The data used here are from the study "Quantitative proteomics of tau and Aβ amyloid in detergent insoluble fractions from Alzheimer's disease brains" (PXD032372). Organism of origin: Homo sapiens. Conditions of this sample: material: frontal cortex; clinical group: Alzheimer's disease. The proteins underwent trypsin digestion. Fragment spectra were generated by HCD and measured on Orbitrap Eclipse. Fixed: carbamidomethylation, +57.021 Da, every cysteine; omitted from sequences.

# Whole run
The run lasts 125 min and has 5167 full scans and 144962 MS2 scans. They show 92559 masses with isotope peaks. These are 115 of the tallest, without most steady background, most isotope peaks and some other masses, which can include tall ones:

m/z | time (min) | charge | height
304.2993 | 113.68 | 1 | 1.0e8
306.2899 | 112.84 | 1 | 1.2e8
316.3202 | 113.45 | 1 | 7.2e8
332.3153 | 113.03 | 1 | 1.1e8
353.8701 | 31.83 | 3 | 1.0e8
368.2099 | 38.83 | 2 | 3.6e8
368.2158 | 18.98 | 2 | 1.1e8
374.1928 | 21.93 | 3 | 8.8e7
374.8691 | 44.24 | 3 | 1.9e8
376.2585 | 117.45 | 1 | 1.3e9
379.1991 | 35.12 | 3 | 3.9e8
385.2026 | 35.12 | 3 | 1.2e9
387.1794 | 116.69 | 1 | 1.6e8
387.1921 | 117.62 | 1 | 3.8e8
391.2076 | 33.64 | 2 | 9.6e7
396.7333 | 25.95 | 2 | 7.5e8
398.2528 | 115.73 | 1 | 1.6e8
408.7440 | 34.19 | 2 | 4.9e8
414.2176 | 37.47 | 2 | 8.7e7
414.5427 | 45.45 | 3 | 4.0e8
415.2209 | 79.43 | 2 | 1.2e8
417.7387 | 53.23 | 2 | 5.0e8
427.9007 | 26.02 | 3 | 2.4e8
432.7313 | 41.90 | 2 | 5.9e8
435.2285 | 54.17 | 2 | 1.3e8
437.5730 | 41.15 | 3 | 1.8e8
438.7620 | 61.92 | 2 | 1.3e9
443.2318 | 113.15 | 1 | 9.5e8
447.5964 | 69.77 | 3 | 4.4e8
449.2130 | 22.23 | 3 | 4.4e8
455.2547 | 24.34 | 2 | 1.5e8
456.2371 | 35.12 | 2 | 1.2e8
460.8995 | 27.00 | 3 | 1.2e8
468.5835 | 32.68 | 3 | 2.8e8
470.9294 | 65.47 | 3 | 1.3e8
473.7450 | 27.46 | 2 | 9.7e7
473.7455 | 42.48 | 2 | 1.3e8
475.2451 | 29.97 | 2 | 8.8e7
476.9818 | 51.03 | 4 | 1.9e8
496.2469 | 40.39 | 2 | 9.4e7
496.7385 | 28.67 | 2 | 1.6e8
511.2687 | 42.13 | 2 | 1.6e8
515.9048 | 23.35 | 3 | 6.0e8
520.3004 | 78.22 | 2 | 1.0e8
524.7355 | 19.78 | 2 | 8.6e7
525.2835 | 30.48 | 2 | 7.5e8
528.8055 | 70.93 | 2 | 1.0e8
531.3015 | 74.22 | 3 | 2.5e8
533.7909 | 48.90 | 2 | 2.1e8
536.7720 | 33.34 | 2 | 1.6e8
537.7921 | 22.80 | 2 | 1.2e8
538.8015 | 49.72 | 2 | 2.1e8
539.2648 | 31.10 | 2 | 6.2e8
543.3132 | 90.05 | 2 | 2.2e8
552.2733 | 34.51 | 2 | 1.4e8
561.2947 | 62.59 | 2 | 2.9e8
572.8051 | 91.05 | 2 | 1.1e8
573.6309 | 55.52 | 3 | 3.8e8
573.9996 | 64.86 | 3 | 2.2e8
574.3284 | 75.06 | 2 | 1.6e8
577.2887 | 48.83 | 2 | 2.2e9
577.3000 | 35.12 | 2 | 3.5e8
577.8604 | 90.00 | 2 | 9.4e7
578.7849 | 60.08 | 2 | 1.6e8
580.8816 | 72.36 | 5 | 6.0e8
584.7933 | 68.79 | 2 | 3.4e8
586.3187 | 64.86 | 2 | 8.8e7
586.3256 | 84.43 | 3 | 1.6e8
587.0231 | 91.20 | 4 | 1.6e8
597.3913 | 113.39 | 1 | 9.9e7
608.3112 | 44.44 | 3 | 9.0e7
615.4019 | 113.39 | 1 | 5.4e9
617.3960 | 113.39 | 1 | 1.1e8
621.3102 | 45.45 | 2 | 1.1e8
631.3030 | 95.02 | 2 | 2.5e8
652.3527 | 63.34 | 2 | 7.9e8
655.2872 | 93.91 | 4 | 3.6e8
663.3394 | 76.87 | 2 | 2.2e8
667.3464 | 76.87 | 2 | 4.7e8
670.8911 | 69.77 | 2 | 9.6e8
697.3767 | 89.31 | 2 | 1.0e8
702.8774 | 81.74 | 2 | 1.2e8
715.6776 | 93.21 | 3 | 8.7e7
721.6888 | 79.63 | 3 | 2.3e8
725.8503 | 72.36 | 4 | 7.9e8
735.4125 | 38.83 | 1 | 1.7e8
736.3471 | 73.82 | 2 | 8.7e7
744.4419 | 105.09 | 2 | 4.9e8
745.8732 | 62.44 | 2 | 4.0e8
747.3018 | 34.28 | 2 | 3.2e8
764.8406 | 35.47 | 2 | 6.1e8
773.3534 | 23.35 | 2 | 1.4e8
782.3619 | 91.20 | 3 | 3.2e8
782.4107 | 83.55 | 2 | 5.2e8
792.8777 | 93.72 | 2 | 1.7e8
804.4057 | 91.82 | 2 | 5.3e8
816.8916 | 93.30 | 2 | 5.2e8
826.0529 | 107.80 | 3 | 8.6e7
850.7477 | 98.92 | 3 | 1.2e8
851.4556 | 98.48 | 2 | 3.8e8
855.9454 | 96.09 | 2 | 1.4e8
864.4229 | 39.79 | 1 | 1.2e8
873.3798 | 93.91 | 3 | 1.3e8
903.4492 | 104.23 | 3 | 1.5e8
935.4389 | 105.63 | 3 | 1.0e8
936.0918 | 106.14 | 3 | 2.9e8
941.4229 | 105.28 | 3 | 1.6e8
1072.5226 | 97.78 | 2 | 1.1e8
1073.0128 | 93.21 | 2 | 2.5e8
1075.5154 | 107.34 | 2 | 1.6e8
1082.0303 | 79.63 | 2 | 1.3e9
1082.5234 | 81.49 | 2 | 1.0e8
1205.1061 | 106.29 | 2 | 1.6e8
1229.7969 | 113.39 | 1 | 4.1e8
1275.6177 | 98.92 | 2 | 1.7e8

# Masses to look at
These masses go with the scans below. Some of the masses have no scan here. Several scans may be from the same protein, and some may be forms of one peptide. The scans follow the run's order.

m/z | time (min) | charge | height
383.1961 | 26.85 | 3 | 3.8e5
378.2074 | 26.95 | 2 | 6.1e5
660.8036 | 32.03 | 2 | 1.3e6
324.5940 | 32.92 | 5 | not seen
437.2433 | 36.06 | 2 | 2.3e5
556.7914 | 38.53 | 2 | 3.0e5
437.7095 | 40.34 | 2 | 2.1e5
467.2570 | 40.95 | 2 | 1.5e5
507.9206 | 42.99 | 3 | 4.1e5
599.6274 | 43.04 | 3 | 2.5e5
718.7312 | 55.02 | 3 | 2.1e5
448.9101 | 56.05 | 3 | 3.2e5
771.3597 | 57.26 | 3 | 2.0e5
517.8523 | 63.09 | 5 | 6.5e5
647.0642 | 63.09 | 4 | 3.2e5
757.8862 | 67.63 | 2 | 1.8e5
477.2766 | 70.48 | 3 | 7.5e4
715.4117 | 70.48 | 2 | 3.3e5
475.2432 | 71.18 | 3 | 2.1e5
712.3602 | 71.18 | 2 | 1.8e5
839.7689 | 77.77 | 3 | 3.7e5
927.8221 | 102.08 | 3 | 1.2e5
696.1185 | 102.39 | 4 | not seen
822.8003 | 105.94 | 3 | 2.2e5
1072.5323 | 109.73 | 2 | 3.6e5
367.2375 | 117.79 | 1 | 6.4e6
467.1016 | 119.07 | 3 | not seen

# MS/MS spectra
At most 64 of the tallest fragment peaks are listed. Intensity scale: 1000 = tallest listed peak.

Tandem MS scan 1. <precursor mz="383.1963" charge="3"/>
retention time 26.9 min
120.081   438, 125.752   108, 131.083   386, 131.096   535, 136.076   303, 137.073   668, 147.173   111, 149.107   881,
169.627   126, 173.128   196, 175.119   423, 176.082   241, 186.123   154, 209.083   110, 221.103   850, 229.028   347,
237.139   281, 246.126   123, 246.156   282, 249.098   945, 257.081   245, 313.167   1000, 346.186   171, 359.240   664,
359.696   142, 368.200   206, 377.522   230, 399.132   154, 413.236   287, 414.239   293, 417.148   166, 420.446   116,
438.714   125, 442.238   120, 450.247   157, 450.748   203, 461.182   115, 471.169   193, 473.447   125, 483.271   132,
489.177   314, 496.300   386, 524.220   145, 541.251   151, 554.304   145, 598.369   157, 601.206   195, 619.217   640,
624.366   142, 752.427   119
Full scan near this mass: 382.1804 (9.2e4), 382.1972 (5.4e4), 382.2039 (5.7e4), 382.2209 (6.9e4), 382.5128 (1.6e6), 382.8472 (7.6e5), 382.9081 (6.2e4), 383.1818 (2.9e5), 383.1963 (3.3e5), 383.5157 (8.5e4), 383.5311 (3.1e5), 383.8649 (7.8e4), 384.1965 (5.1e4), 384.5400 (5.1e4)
Matched peaks:
249.098	b2
221.103	a2
359.240	y3
120.081	imm. F
175.119	y1
496.300	y4
246.156	y2
377.522	prec-NH3³⁺
368.200	y6-NH3²⁺
346.186	y8³⁺
450.247	y7²⁺
541.251	internal HFQQ
524.220	b4
624.366	y5
752.427	y6
Leading candidate: (-17.03)-QHFQQHLAR (high)

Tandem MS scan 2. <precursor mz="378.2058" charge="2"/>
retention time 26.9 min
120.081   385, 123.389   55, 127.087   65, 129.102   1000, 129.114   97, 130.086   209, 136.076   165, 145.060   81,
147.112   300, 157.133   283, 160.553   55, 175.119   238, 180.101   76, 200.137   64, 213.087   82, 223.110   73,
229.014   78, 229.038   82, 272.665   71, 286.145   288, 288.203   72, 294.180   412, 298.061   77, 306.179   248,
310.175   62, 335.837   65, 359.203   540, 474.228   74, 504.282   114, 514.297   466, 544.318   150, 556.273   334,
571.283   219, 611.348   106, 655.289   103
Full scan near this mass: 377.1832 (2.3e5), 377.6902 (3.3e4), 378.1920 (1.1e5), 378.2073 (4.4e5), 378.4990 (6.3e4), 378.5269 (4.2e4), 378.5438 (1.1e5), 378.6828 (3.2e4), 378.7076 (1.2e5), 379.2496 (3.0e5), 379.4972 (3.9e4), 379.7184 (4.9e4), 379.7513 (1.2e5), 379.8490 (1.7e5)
Matched peaks:
514.297	y4
306.179	y5²⁺
175.119	y1
611.348	y5
129.114	imm. R
145.060	b2
288.203	y2
Leading candidate: SGPPELR (low)

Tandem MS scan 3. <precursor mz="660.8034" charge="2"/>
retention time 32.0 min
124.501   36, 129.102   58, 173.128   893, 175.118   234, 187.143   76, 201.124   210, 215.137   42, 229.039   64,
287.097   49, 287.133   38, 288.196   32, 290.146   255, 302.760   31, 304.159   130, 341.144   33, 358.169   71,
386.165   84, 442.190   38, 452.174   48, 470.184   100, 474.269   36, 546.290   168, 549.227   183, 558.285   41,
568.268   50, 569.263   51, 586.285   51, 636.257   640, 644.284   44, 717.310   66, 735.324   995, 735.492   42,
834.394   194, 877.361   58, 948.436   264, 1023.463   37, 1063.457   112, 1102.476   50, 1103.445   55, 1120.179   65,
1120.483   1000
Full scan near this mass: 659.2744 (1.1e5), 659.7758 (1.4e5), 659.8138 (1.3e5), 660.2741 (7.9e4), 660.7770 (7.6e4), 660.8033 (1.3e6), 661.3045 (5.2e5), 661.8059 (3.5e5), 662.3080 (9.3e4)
Matched peaks:
1120.483	y11
735.324	y7
173.128	a2
636.257	y6
948.436	y9
290.146	y2
175.118	y1
201.124	b2
834.394	y8
549.227	y5
1063.457	y10
470.184	b5-NH3
386.165	internal VGDN
717.310	y7-H2O
586.285	b6
568.268	b6-H2O
1102.476	y11-H2O
287.097	internal GDN
558.285	a6
Leading candidate: TVGDNVVSGSDDR (high)

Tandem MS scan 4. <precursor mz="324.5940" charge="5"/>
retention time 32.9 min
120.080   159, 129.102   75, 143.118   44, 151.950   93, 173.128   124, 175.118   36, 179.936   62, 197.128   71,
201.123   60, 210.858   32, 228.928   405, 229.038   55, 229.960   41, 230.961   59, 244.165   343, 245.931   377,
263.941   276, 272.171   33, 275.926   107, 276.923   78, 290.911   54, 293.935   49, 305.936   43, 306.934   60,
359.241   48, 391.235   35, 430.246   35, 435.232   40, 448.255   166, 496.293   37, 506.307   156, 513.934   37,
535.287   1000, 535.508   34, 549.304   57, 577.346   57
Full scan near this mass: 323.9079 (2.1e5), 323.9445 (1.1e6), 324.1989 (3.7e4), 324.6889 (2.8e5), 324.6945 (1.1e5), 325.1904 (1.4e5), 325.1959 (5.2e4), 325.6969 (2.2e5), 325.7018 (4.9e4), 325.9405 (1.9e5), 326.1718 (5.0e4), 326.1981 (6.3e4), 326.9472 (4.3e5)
Matched peaks:
448.255	b5-H2O
506.307	y9²⁺
197.128	b2
577.346	y11²⁺
175.118	y1
272.171	y2
Leading candidate: VPTAPAATSKPGLRPR (fairly high)

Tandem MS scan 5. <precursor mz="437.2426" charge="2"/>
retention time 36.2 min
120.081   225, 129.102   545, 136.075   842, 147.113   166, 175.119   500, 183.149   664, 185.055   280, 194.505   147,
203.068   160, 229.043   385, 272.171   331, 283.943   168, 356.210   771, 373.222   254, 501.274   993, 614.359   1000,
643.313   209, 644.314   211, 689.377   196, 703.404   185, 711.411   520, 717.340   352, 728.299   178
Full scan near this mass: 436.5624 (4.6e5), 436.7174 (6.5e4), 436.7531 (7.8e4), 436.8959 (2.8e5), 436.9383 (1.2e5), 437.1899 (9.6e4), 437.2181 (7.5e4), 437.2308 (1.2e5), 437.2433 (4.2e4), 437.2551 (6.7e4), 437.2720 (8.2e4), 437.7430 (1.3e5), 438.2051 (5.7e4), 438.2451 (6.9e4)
Matched peaks:
501.274	b5
175.119	y1
272.171	y2
373.222	y3
Leading candidate: TLSAQTPR (fairly high)

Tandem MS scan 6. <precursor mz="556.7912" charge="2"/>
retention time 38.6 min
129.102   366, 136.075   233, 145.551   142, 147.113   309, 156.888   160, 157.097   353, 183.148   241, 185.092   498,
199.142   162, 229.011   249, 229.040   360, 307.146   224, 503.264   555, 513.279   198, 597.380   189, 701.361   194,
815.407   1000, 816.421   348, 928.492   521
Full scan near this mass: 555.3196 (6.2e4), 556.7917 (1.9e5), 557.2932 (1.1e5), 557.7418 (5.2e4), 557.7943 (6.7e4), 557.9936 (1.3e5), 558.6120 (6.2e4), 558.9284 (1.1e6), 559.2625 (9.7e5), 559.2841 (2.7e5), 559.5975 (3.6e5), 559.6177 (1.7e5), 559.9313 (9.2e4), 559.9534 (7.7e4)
Matched peaks:
815.407	y8
503.264	y4
928.492	y9
185.092	b2
129.102	y1-H2O
157.097	a2
147.113	y1
307.146	y2
513.279	y10²⁺
701.361	y6
Leading candidate: SPLGGPTPVCK (high)

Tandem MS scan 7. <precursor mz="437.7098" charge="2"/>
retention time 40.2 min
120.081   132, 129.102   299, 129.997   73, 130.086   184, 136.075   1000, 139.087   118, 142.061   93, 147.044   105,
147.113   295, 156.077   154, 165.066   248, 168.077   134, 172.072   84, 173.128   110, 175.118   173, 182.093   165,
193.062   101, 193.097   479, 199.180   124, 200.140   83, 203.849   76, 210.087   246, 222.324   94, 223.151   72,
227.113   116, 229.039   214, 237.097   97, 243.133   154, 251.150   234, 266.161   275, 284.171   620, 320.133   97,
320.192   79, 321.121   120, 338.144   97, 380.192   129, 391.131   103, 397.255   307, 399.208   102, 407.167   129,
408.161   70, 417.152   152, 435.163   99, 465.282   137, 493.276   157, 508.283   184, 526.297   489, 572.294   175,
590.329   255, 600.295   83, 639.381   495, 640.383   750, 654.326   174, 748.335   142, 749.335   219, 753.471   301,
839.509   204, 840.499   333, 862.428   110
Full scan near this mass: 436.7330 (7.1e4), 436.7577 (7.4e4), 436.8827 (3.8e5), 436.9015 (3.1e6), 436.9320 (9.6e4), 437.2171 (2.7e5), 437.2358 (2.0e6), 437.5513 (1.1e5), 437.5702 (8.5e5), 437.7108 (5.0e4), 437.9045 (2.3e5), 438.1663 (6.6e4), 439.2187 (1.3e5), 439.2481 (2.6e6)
Matched peaks: nothing assigned
Leading candidate: unknown

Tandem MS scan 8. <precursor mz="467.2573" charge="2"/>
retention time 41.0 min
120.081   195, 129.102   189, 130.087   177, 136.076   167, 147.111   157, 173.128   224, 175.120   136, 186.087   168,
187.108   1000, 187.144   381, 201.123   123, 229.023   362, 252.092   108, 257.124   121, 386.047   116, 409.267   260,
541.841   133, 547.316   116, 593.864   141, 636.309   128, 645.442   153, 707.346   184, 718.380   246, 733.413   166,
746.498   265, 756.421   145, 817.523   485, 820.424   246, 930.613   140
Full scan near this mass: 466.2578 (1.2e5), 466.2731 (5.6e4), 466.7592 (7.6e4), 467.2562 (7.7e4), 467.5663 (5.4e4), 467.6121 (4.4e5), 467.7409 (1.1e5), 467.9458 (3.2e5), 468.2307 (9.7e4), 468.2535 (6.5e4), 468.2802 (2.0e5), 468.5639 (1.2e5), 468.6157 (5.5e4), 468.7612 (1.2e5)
Matched peaks: nothing assigned
Leading candidate: none found

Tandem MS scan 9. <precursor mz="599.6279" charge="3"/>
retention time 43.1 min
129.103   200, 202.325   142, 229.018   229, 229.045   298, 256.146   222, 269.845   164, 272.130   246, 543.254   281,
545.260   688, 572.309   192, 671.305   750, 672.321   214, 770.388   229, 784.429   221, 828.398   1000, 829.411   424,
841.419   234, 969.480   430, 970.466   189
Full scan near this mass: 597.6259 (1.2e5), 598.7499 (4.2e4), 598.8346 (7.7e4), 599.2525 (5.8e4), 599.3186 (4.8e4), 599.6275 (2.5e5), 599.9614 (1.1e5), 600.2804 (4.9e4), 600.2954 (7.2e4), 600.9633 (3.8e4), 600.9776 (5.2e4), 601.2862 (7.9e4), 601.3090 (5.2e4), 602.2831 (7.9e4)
Matched peaks:
828.398	y7
671.305	b6
545.260	y5
969.480	b9
543.254	b5
272.130	b5²⁺
841.419	b8
770.388	b7
Leading candidate: RGEEAQVAQPWPEGSR (fairly high)

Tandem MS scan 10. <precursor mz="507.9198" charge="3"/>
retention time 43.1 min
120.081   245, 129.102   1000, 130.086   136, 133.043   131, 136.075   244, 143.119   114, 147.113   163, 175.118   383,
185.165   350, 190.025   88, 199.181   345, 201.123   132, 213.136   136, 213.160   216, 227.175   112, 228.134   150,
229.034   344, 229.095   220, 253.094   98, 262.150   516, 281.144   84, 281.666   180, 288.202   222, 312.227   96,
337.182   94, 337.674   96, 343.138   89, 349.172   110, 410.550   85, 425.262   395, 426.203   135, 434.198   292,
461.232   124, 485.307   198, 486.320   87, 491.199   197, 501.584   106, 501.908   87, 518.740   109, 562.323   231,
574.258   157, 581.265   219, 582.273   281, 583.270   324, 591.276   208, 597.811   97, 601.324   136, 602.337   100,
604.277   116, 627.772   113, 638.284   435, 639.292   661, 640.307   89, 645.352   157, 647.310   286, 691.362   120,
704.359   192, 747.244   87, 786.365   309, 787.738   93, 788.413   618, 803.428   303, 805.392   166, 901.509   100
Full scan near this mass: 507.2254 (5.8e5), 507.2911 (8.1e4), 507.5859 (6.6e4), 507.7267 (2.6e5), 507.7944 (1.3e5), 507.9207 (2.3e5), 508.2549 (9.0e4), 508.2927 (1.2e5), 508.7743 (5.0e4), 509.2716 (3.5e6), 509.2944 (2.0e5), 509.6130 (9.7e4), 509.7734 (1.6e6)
Matched peaks: nothing assigned
Leading candidate: unassigned

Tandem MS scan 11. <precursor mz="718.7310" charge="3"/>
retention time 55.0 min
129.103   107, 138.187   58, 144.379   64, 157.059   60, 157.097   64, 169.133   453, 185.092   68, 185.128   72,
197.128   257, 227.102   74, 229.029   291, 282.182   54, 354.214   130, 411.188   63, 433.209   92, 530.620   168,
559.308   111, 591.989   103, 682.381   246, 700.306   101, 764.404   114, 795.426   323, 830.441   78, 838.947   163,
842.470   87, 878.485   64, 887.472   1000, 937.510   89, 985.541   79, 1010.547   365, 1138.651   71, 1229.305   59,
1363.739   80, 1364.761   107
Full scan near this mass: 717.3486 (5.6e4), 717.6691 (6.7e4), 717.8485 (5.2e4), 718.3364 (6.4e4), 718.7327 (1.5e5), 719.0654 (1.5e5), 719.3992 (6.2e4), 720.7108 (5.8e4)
Matched peaks:
887.472	y17²⁺
169.133	internal PV-CO
1010.547	y10
795.426	y15²⁺
197.128	internal PV
682.381	y13²⁺
838.947	y16²⁺
354.214	internal PQK
559.308	y5
129.103	y1-H2O
842.470	y8
1363.739	y13
985.541	y19²⁺
830.441	y16-NH3²⁺
227.102	internal PE
185.128	b2
1138.651	y11
185.092	internal PS
157.097	internal PS-CO
411.188	internal PSPE
282.182	b3
Leading candidate: LAPVPSPEPQKPAPVSPESVK (high)

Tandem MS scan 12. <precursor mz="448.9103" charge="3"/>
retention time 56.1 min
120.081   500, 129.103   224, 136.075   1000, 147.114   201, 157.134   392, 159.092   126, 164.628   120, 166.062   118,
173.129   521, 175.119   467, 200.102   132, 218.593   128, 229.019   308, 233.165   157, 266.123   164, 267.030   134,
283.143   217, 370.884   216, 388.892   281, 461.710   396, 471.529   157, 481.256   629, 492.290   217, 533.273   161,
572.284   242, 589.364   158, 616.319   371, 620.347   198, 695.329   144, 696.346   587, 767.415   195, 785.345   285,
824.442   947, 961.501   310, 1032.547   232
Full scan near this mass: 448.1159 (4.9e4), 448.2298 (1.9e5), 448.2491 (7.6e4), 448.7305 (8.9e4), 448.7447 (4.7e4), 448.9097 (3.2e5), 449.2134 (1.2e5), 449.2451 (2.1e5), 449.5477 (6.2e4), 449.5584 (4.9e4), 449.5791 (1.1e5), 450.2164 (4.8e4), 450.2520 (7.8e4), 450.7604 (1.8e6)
Matched peaks:
824.442	y7
481.256	y8²⁺
120.081	imm. F
175.119	y1
157.134	a2
616.319	y11²⁺
961.501	y8
572.284	y10-NH3²⁺
1032.547	y9
492.290	y4
620.347	y5
767.415	y6
266.123	internal AHG
200.102	internal AQ
Leading candidate: LAQAHGFQGFLR (high)

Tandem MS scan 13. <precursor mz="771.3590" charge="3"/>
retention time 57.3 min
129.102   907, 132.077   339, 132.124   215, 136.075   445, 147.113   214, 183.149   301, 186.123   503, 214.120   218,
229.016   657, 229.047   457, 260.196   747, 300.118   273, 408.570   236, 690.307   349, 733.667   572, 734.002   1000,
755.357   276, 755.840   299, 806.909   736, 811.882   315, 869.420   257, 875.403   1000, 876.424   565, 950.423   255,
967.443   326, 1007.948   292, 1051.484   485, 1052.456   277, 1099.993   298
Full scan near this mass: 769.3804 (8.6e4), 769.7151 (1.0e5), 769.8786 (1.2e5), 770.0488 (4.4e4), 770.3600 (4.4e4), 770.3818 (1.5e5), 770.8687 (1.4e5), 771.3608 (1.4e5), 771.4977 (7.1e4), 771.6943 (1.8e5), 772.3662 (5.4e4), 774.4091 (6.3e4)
Matched peaks:
734.002	y20³⁺ isotope
875.403	y8
129.102	y1-H2O
260.196	y2
733.667	y20³⁺
1051.484	y19²⁺
136.075	imm. Y
690.307	b6
811.882	y15²⁺
183.149	a2
1099.993	y20²⁺
1007.948	y18²⁺
755.357	y14²⁺
300.118	internal PSD
950.423	y17²⁺
147.113	y1
Leading candidate: IPSDYNLGNYGDKPSDNSDLK (fairly high)

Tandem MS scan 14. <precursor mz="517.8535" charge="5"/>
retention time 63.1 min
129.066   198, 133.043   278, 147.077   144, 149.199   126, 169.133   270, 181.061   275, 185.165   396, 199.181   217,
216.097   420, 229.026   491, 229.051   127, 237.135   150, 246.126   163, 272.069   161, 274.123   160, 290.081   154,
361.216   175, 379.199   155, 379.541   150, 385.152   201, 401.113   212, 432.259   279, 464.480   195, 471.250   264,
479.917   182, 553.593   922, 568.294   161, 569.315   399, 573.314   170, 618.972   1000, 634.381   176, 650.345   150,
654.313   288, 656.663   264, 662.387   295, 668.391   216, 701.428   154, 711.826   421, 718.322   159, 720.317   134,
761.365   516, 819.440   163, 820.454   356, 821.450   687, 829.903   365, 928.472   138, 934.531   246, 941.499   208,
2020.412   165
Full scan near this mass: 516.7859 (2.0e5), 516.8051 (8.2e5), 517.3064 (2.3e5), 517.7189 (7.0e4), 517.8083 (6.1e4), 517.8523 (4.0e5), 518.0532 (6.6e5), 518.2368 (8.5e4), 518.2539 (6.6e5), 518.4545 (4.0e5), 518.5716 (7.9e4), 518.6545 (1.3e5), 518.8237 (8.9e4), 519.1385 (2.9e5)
Matched peaks:
618.972	y17³⁺
553.593	y15³⁺
761.365	y14²⁺
711.826	y13²⁺
216.097	b2
569.315	y5
829.903	y15²⁺
654.313	y12²⁺
432.259	y4
133.043	imm. C(cam)
656.663	y18³⁺
471.250	y8²⁺
668.391	y6
941.499	y8
361.216	y3
246.126	internal CL-CO
272.069	internal EC-H2O
568.294	y10²⁺
274.123	internal CL
379.199	y10³⁺
290.081	internal EC
237.135	internal VH
Leading candidate: SQECLIPVHVDGDGHCLVHAVSR (high)

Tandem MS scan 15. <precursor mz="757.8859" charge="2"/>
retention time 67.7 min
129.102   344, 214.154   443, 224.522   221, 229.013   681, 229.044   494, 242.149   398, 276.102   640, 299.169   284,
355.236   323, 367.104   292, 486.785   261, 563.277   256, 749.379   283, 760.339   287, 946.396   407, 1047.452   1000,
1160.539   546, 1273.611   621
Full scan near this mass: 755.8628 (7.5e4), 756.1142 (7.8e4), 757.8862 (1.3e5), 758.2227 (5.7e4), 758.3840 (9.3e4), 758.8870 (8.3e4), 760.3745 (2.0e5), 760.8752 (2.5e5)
Matched peaks:
1273.611	y11
1160.539	y10
214.154	a2
242.149	b2
355.236	b3
749.379	prec-NH3²⁺
Leading candidate: QIIEDNPLGSLCR (very low)

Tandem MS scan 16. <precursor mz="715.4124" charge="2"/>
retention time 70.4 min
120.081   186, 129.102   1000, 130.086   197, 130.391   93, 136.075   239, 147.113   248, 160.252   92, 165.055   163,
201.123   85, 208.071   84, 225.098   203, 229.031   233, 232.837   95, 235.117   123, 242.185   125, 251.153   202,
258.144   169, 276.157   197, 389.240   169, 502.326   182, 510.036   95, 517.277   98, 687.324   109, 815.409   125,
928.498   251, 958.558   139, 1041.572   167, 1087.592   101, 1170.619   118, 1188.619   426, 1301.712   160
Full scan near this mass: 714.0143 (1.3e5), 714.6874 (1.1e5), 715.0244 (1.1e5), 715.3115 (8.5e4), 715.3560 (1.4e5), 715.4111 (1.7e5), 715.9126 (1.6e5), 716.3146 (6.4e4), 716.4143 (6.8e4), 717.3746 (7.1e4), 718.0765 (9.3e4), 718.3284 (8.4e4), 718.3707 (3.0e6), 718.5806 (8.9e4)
Matched peaks:
129.102	y1-H2O
1188.619	y10
928.498	b8
147.113	y1
276.157	y2
130.086	y1-NH3
502.326	y4
258.144	y2-H2O
389.240	y3
1041.572	b9
1301.712	y11
958.558	y8
815.409	b7
242.185	b2
1170.619	y10-H2O
1087.592	y9
Leading candidate: KLTEDDLILLEK (high)

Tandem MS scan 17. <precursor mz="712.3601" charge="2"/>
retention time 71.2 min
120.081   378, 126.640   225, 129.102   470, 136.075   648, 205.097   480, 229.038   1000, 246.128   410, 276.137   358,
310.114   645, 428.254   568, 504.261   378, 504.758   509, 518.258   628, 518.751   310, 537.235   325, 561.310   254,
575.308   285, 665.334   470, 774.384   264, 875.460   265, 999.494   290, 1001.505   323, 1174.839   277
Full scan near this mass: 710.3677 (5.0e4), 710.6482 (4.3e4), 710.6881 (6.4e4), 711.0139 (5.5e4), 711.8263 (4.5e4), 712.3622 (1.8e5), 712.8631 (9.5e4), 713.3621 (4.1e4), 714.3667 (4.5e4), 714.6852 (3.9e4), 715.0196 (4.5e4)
Matched peaks:
310.114	b3
518.258	b9²⁺
205.097	y1
665.334	b6
276.137	y2
537.235	b5
1001.505	y8
875.460	b8
Leading candidate: DGHLNKPICIAW (high)

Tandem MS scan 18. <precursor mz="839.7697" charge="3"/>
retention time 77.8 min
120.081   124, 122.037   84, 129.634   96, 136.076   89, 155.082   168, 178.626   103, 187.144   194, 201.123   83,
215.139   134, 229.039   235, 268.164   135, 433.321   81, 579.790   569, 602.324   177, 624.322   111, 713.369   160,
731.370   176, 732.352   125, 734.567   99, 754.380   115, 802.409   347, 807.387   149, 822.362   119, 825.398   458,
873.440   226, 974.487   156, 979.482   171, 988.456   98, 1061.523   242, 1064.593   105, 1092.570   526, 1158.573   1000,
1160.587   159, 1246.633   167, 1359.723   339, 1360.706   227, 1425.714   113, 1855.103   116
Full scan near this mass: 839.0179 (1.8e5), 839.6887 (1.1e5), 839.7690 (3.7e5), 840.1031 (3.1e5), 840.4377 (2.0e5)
Matched peaks:
1158.573	y11
579.790	y11²⁺
1092.570	b11
825.398	b8
802.409	y7
1359.723	b14
1061.523	y10
873.440	y8
187.144	a2
602.324	y5
731.370	y6
979.482	b10
155.082	internal PG
1246.633	b13
713.369	y14²⁺
974.487	y9
807.387	b8-H2O
268.164	internal PGL
215.139	b2
754.380	b7
1425.714	y14
201.123	internal LS
Leading candidate: TLSVSEHAPGLPGLPSTAAEVEAQR (high)

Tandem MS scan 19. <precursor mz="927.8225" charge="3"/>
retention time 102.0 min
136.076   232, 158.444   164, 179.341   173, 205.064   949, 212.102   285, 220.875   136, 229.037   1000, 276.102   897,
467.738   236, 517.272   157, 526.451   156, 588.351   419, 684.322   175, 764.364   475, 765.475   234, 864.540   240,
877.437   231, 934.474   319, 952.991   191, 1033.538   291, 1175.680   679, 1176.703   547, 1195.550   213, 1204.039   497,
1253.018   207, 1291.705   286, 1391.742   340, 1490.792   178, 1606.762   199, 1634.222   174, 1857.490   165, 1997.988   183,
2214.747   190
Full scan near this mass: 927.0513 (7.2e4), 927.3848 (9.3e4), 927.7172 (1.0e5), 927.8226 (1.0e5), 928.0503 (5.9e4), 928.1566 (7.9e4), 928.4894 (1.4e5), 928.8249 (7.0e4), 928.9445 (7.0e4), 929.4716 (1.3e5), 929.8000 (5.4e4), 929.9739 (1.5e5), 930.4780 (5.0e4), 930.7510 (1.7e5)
Matched peaks:
1175.680	y10
764.364	b6
588.351	y10²⁺
1391.742	y12
934.474	b8
1033.538	b9
864.540	y7
467.738	b8²⁺
765.475	y6
877.437	b7
1606.762	b14
952.991	y17²⁺
517.272	b9²⁺
Leading candidate: HEQQQLLGVEEVTDPDVVLHNLLR (fairly high)

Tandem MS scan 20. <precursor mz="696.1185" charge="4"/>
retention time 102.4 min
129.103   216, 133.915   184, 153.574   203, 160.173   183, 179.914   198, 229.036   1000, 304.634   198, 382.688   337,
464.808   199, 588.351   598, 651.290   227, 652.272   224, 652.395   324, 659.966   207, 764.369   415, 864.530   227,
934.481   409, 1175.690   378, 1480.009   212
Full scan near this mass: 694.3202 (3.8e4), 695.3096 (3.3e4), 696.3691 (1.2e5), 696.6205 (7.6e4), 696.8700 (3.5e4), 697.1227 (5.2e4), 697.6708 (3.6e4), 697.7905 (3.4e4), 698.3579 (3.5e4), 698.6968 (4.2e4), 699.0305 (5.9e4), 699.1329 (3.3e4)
The same neutral mass as scan 19, in a different charge state and at about the same time. Shared peaks include that scan's b6, b8, y7, y10 and y10²⁺.
Matched peaks:
588.351	y10²⁺
764.369	b6
934.481	b8
1175.690	y10
382.688	b6²⁺
652.395	y5
864.530	y7
651.290	b5
Leading candidate: HEQQQLLGVEEVTDPDVVLHNLLR (fairly high)

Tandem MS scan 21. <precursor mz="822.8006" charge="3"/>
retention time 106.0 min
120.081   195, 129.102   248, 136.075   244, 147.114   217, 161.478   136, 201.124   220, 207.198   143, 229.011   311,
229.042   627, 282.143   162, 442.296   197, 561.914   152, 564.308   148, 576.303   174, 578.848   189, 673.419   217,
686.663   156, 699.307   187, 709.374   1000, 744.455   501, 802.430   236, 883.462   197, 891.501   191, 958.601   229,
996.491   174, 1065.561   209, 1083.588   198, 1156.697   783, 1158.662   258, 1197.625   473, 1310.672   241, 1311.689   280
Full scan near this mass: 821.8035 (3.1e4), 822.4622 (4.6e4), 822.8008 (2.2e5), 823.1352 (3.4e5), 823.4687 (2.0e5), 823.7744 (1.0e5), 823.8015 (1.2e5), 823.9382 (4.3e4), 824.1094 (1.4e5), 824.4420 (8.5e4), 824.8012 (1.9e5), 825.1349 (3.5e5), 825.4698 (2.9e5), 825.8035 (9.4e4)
Matched peaks:
1156.697	y11
744.455	y7
1197.625	b11
129.102	y1-H2O
1310.672	b12
958.601	y9
201.124	internal LS
147.114	y1
673.419	y6
1065.561	b10-H2O
1083.588	b10
442.296	b4
883.462	b8
578.848	y11²⁺
Leading candidate: KLSIPDNDLSNLPTTIASLVNLK (fairly high)

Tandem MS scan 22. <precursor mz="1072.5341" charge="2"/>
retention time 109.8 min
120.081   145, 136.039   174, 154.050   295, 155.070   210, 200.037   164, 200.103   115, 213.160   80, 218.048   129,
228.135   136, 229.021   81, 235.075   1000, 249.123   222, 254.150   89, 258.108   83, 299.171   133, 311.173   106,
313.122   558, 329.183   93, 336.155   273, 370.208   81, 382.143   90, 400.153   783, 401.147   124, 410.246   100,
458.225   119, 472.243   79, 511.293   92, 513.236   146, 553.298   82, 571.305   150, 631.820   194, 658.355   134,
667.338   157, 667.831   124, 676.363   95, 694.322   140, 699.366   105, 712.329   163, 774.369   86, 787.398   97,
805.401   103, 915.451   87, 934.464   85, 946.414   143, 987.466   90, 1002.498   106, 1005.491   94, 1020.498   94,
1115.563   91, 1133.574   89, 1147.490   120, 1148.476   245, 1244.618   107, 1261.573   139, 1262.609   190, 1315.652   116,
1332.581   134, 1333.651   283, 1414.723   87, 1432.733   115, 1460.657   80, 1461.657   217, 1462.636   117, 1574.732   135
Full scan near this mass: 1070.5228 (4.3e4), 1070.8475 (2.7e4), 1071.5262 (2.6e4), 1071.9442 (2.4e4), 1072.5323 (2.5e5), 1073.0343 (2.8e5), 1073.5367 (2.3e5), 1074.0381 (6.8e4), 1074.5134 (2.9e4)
Matched peaks:
235.075	internal SM(+15.99)
400.153	y3
313.122	y2
1333.651	b13
336.155	y3-CH4SO
249.123	y2-CH4SO
1262.609	b12
712.329	y6
513.236	y4
120.081	imm. F
694.322	y6-H2O
228.135	b3
658.355	b7-H2O
299.171	internal AVQ
458.225	internal EQSI
1315.652	b13-H2O
1432.733	b14
200.103	internal QA
1244.618	b12-H2O
1002.498	b10-H2O
311.173	b4-H2O
805.401	b8
410.246	b5-H2O
787.398	b8-H2O
676.363	b7
1020.498	b10
329.183	b4
511.293	b6-H2O
1115.563	b11-H2O
382.143	y3-H2O
1133.574	b11
1414.723	b14-H2O
915.451	b9-H2O
258.108	internal EQ
370.208	internal AVQA
Leading candidate: GIGTVTFEQSIEAVQAISM(+15.99)F (high)

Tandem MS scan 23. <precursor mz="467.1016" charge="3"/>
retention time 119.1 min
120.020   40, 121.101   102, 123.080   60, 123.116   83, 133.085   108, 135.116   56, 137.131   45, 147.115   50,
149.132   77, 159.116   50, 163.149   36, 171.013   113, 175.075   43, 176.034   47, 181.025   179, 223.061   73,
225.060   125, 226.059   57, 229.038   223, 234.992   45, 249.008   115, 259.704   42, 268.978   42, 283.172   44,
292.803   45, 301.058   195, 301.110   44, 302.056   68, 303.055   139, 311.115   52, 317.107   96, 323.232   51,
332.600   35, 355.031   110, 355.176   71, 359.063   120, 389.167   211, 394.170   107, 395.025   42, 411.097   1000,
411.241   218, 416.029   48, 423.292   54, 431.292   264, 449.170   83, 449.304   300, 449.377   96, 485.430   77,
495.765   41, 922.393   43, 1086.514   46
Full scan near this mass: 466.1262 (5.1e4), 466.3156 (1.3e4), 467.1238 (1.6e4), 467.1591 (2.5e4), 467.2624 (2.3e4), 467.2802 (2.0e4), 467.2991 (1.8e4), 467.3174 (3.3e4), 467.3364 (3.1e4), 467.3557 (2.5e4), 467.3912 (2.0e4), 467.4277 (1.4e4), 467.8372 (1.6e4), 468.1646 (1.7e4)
Matched peaks: nothing assigned
Leading candidate: unassigned

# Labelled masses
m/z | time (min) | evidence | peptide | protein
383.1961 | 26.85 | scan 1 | (-17.03)-QHFQQHLAR | VCPIP1
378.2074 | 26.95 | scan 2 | SGPPELR (only a guess) | CHAMP1, if the peptide is right
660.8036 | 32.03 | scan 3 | TVGDNVVSGSDDR | WDR37
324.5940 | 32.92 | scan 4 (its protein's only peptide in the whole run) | VPTAPAATSKPGLRPR | CCNB1 (rests on one peptide)
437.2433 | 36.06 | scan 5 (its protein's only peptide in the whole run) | TLSAQTPR | TACC2 (rests on one peptide)
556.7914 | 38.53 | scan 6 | SPLGGPTPVCK | PDE4A
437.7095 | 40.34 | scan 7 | unknown | -
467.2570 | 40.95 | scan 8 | unknown | -
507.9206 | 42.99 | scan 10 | unknown | -
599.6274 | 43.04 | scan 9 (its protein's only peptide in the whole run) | RGEEAQVAQPWPEGSR | DGKZ (rests on one peptide)
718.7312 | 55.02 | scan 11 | LAPVPSPEPQKPAPVSPESVK | CHAMP1
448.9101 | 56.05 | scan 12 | LAQAHGFQGFLR | SPTBN2
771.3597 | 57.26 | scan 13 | IPSDYNLGNYGDKPSDNSDLK | LRRC7
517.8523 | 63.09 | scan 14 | SQECLIPVHVDGDGHCLVHAVSR | VCPIP1
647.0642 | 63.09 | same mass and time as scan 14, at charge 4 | SQECLIPVHVDGDGHCLVHAVSR | VCPIP1
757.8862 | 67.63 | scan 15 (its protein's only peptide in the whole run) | QIIEDNPLGSLCR (only a guess) | PLCG2, if the peptide is right (rests on one peptide)
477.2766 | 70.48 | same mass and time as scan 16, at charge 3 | KLTEDDLILLEK | PLAA
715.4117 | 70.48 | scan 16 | KLTEDDLILLEK | PLAA
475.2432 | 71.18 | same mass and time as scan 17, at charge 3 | DGHLNKPICIAW | VCPIP1
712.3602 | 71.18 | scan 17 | DGHLNKPICIAW | VCPIP1
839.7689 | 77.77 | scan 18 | TLSVSEHAPGLPGLPSTAAEVEAQR | PDE4A
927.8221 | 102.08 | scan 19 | HEQQQLLGVEEVTDPDVVLHNLLR | VCPIP1
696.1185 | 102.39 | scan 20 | HEQQQLLGVEEVTDPDVVLHNLLR | VCPIP1
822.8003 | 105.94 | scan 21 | KLSIPDNDLSNLPTTIASLVNLK | LRRC7
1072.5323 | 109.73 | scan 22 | GIGTVTFEQSIEAVQAISM(+15.99)F | HNRNPM
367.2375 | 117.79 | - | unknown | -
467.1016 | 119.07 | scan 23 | unknown | -

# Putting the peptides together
- Scans 1, 14, 17, 19 and 20: 4 peptides of Deubiquitinating protein VCPIP1 (VCPIP1, Q96JH7). These scans cover residues 77-100, 204-226, 244-252 and 336-347 of its 1222 residues.
- Scans 6 and 18: 2 peptides of 3',5'-cyclic-AMP phosphodiesterase 4A (PDE4A, P27815). These scans cover residues 209-219 and 826-850 of its 886 residues.
- Scans 13 and 21: 2 peptides of Leucine-rich repeat-containing protein 7 (LRRC7, Q96NW7). These scans cover residues 73-95 and 1231-1251 of its 1537 residues.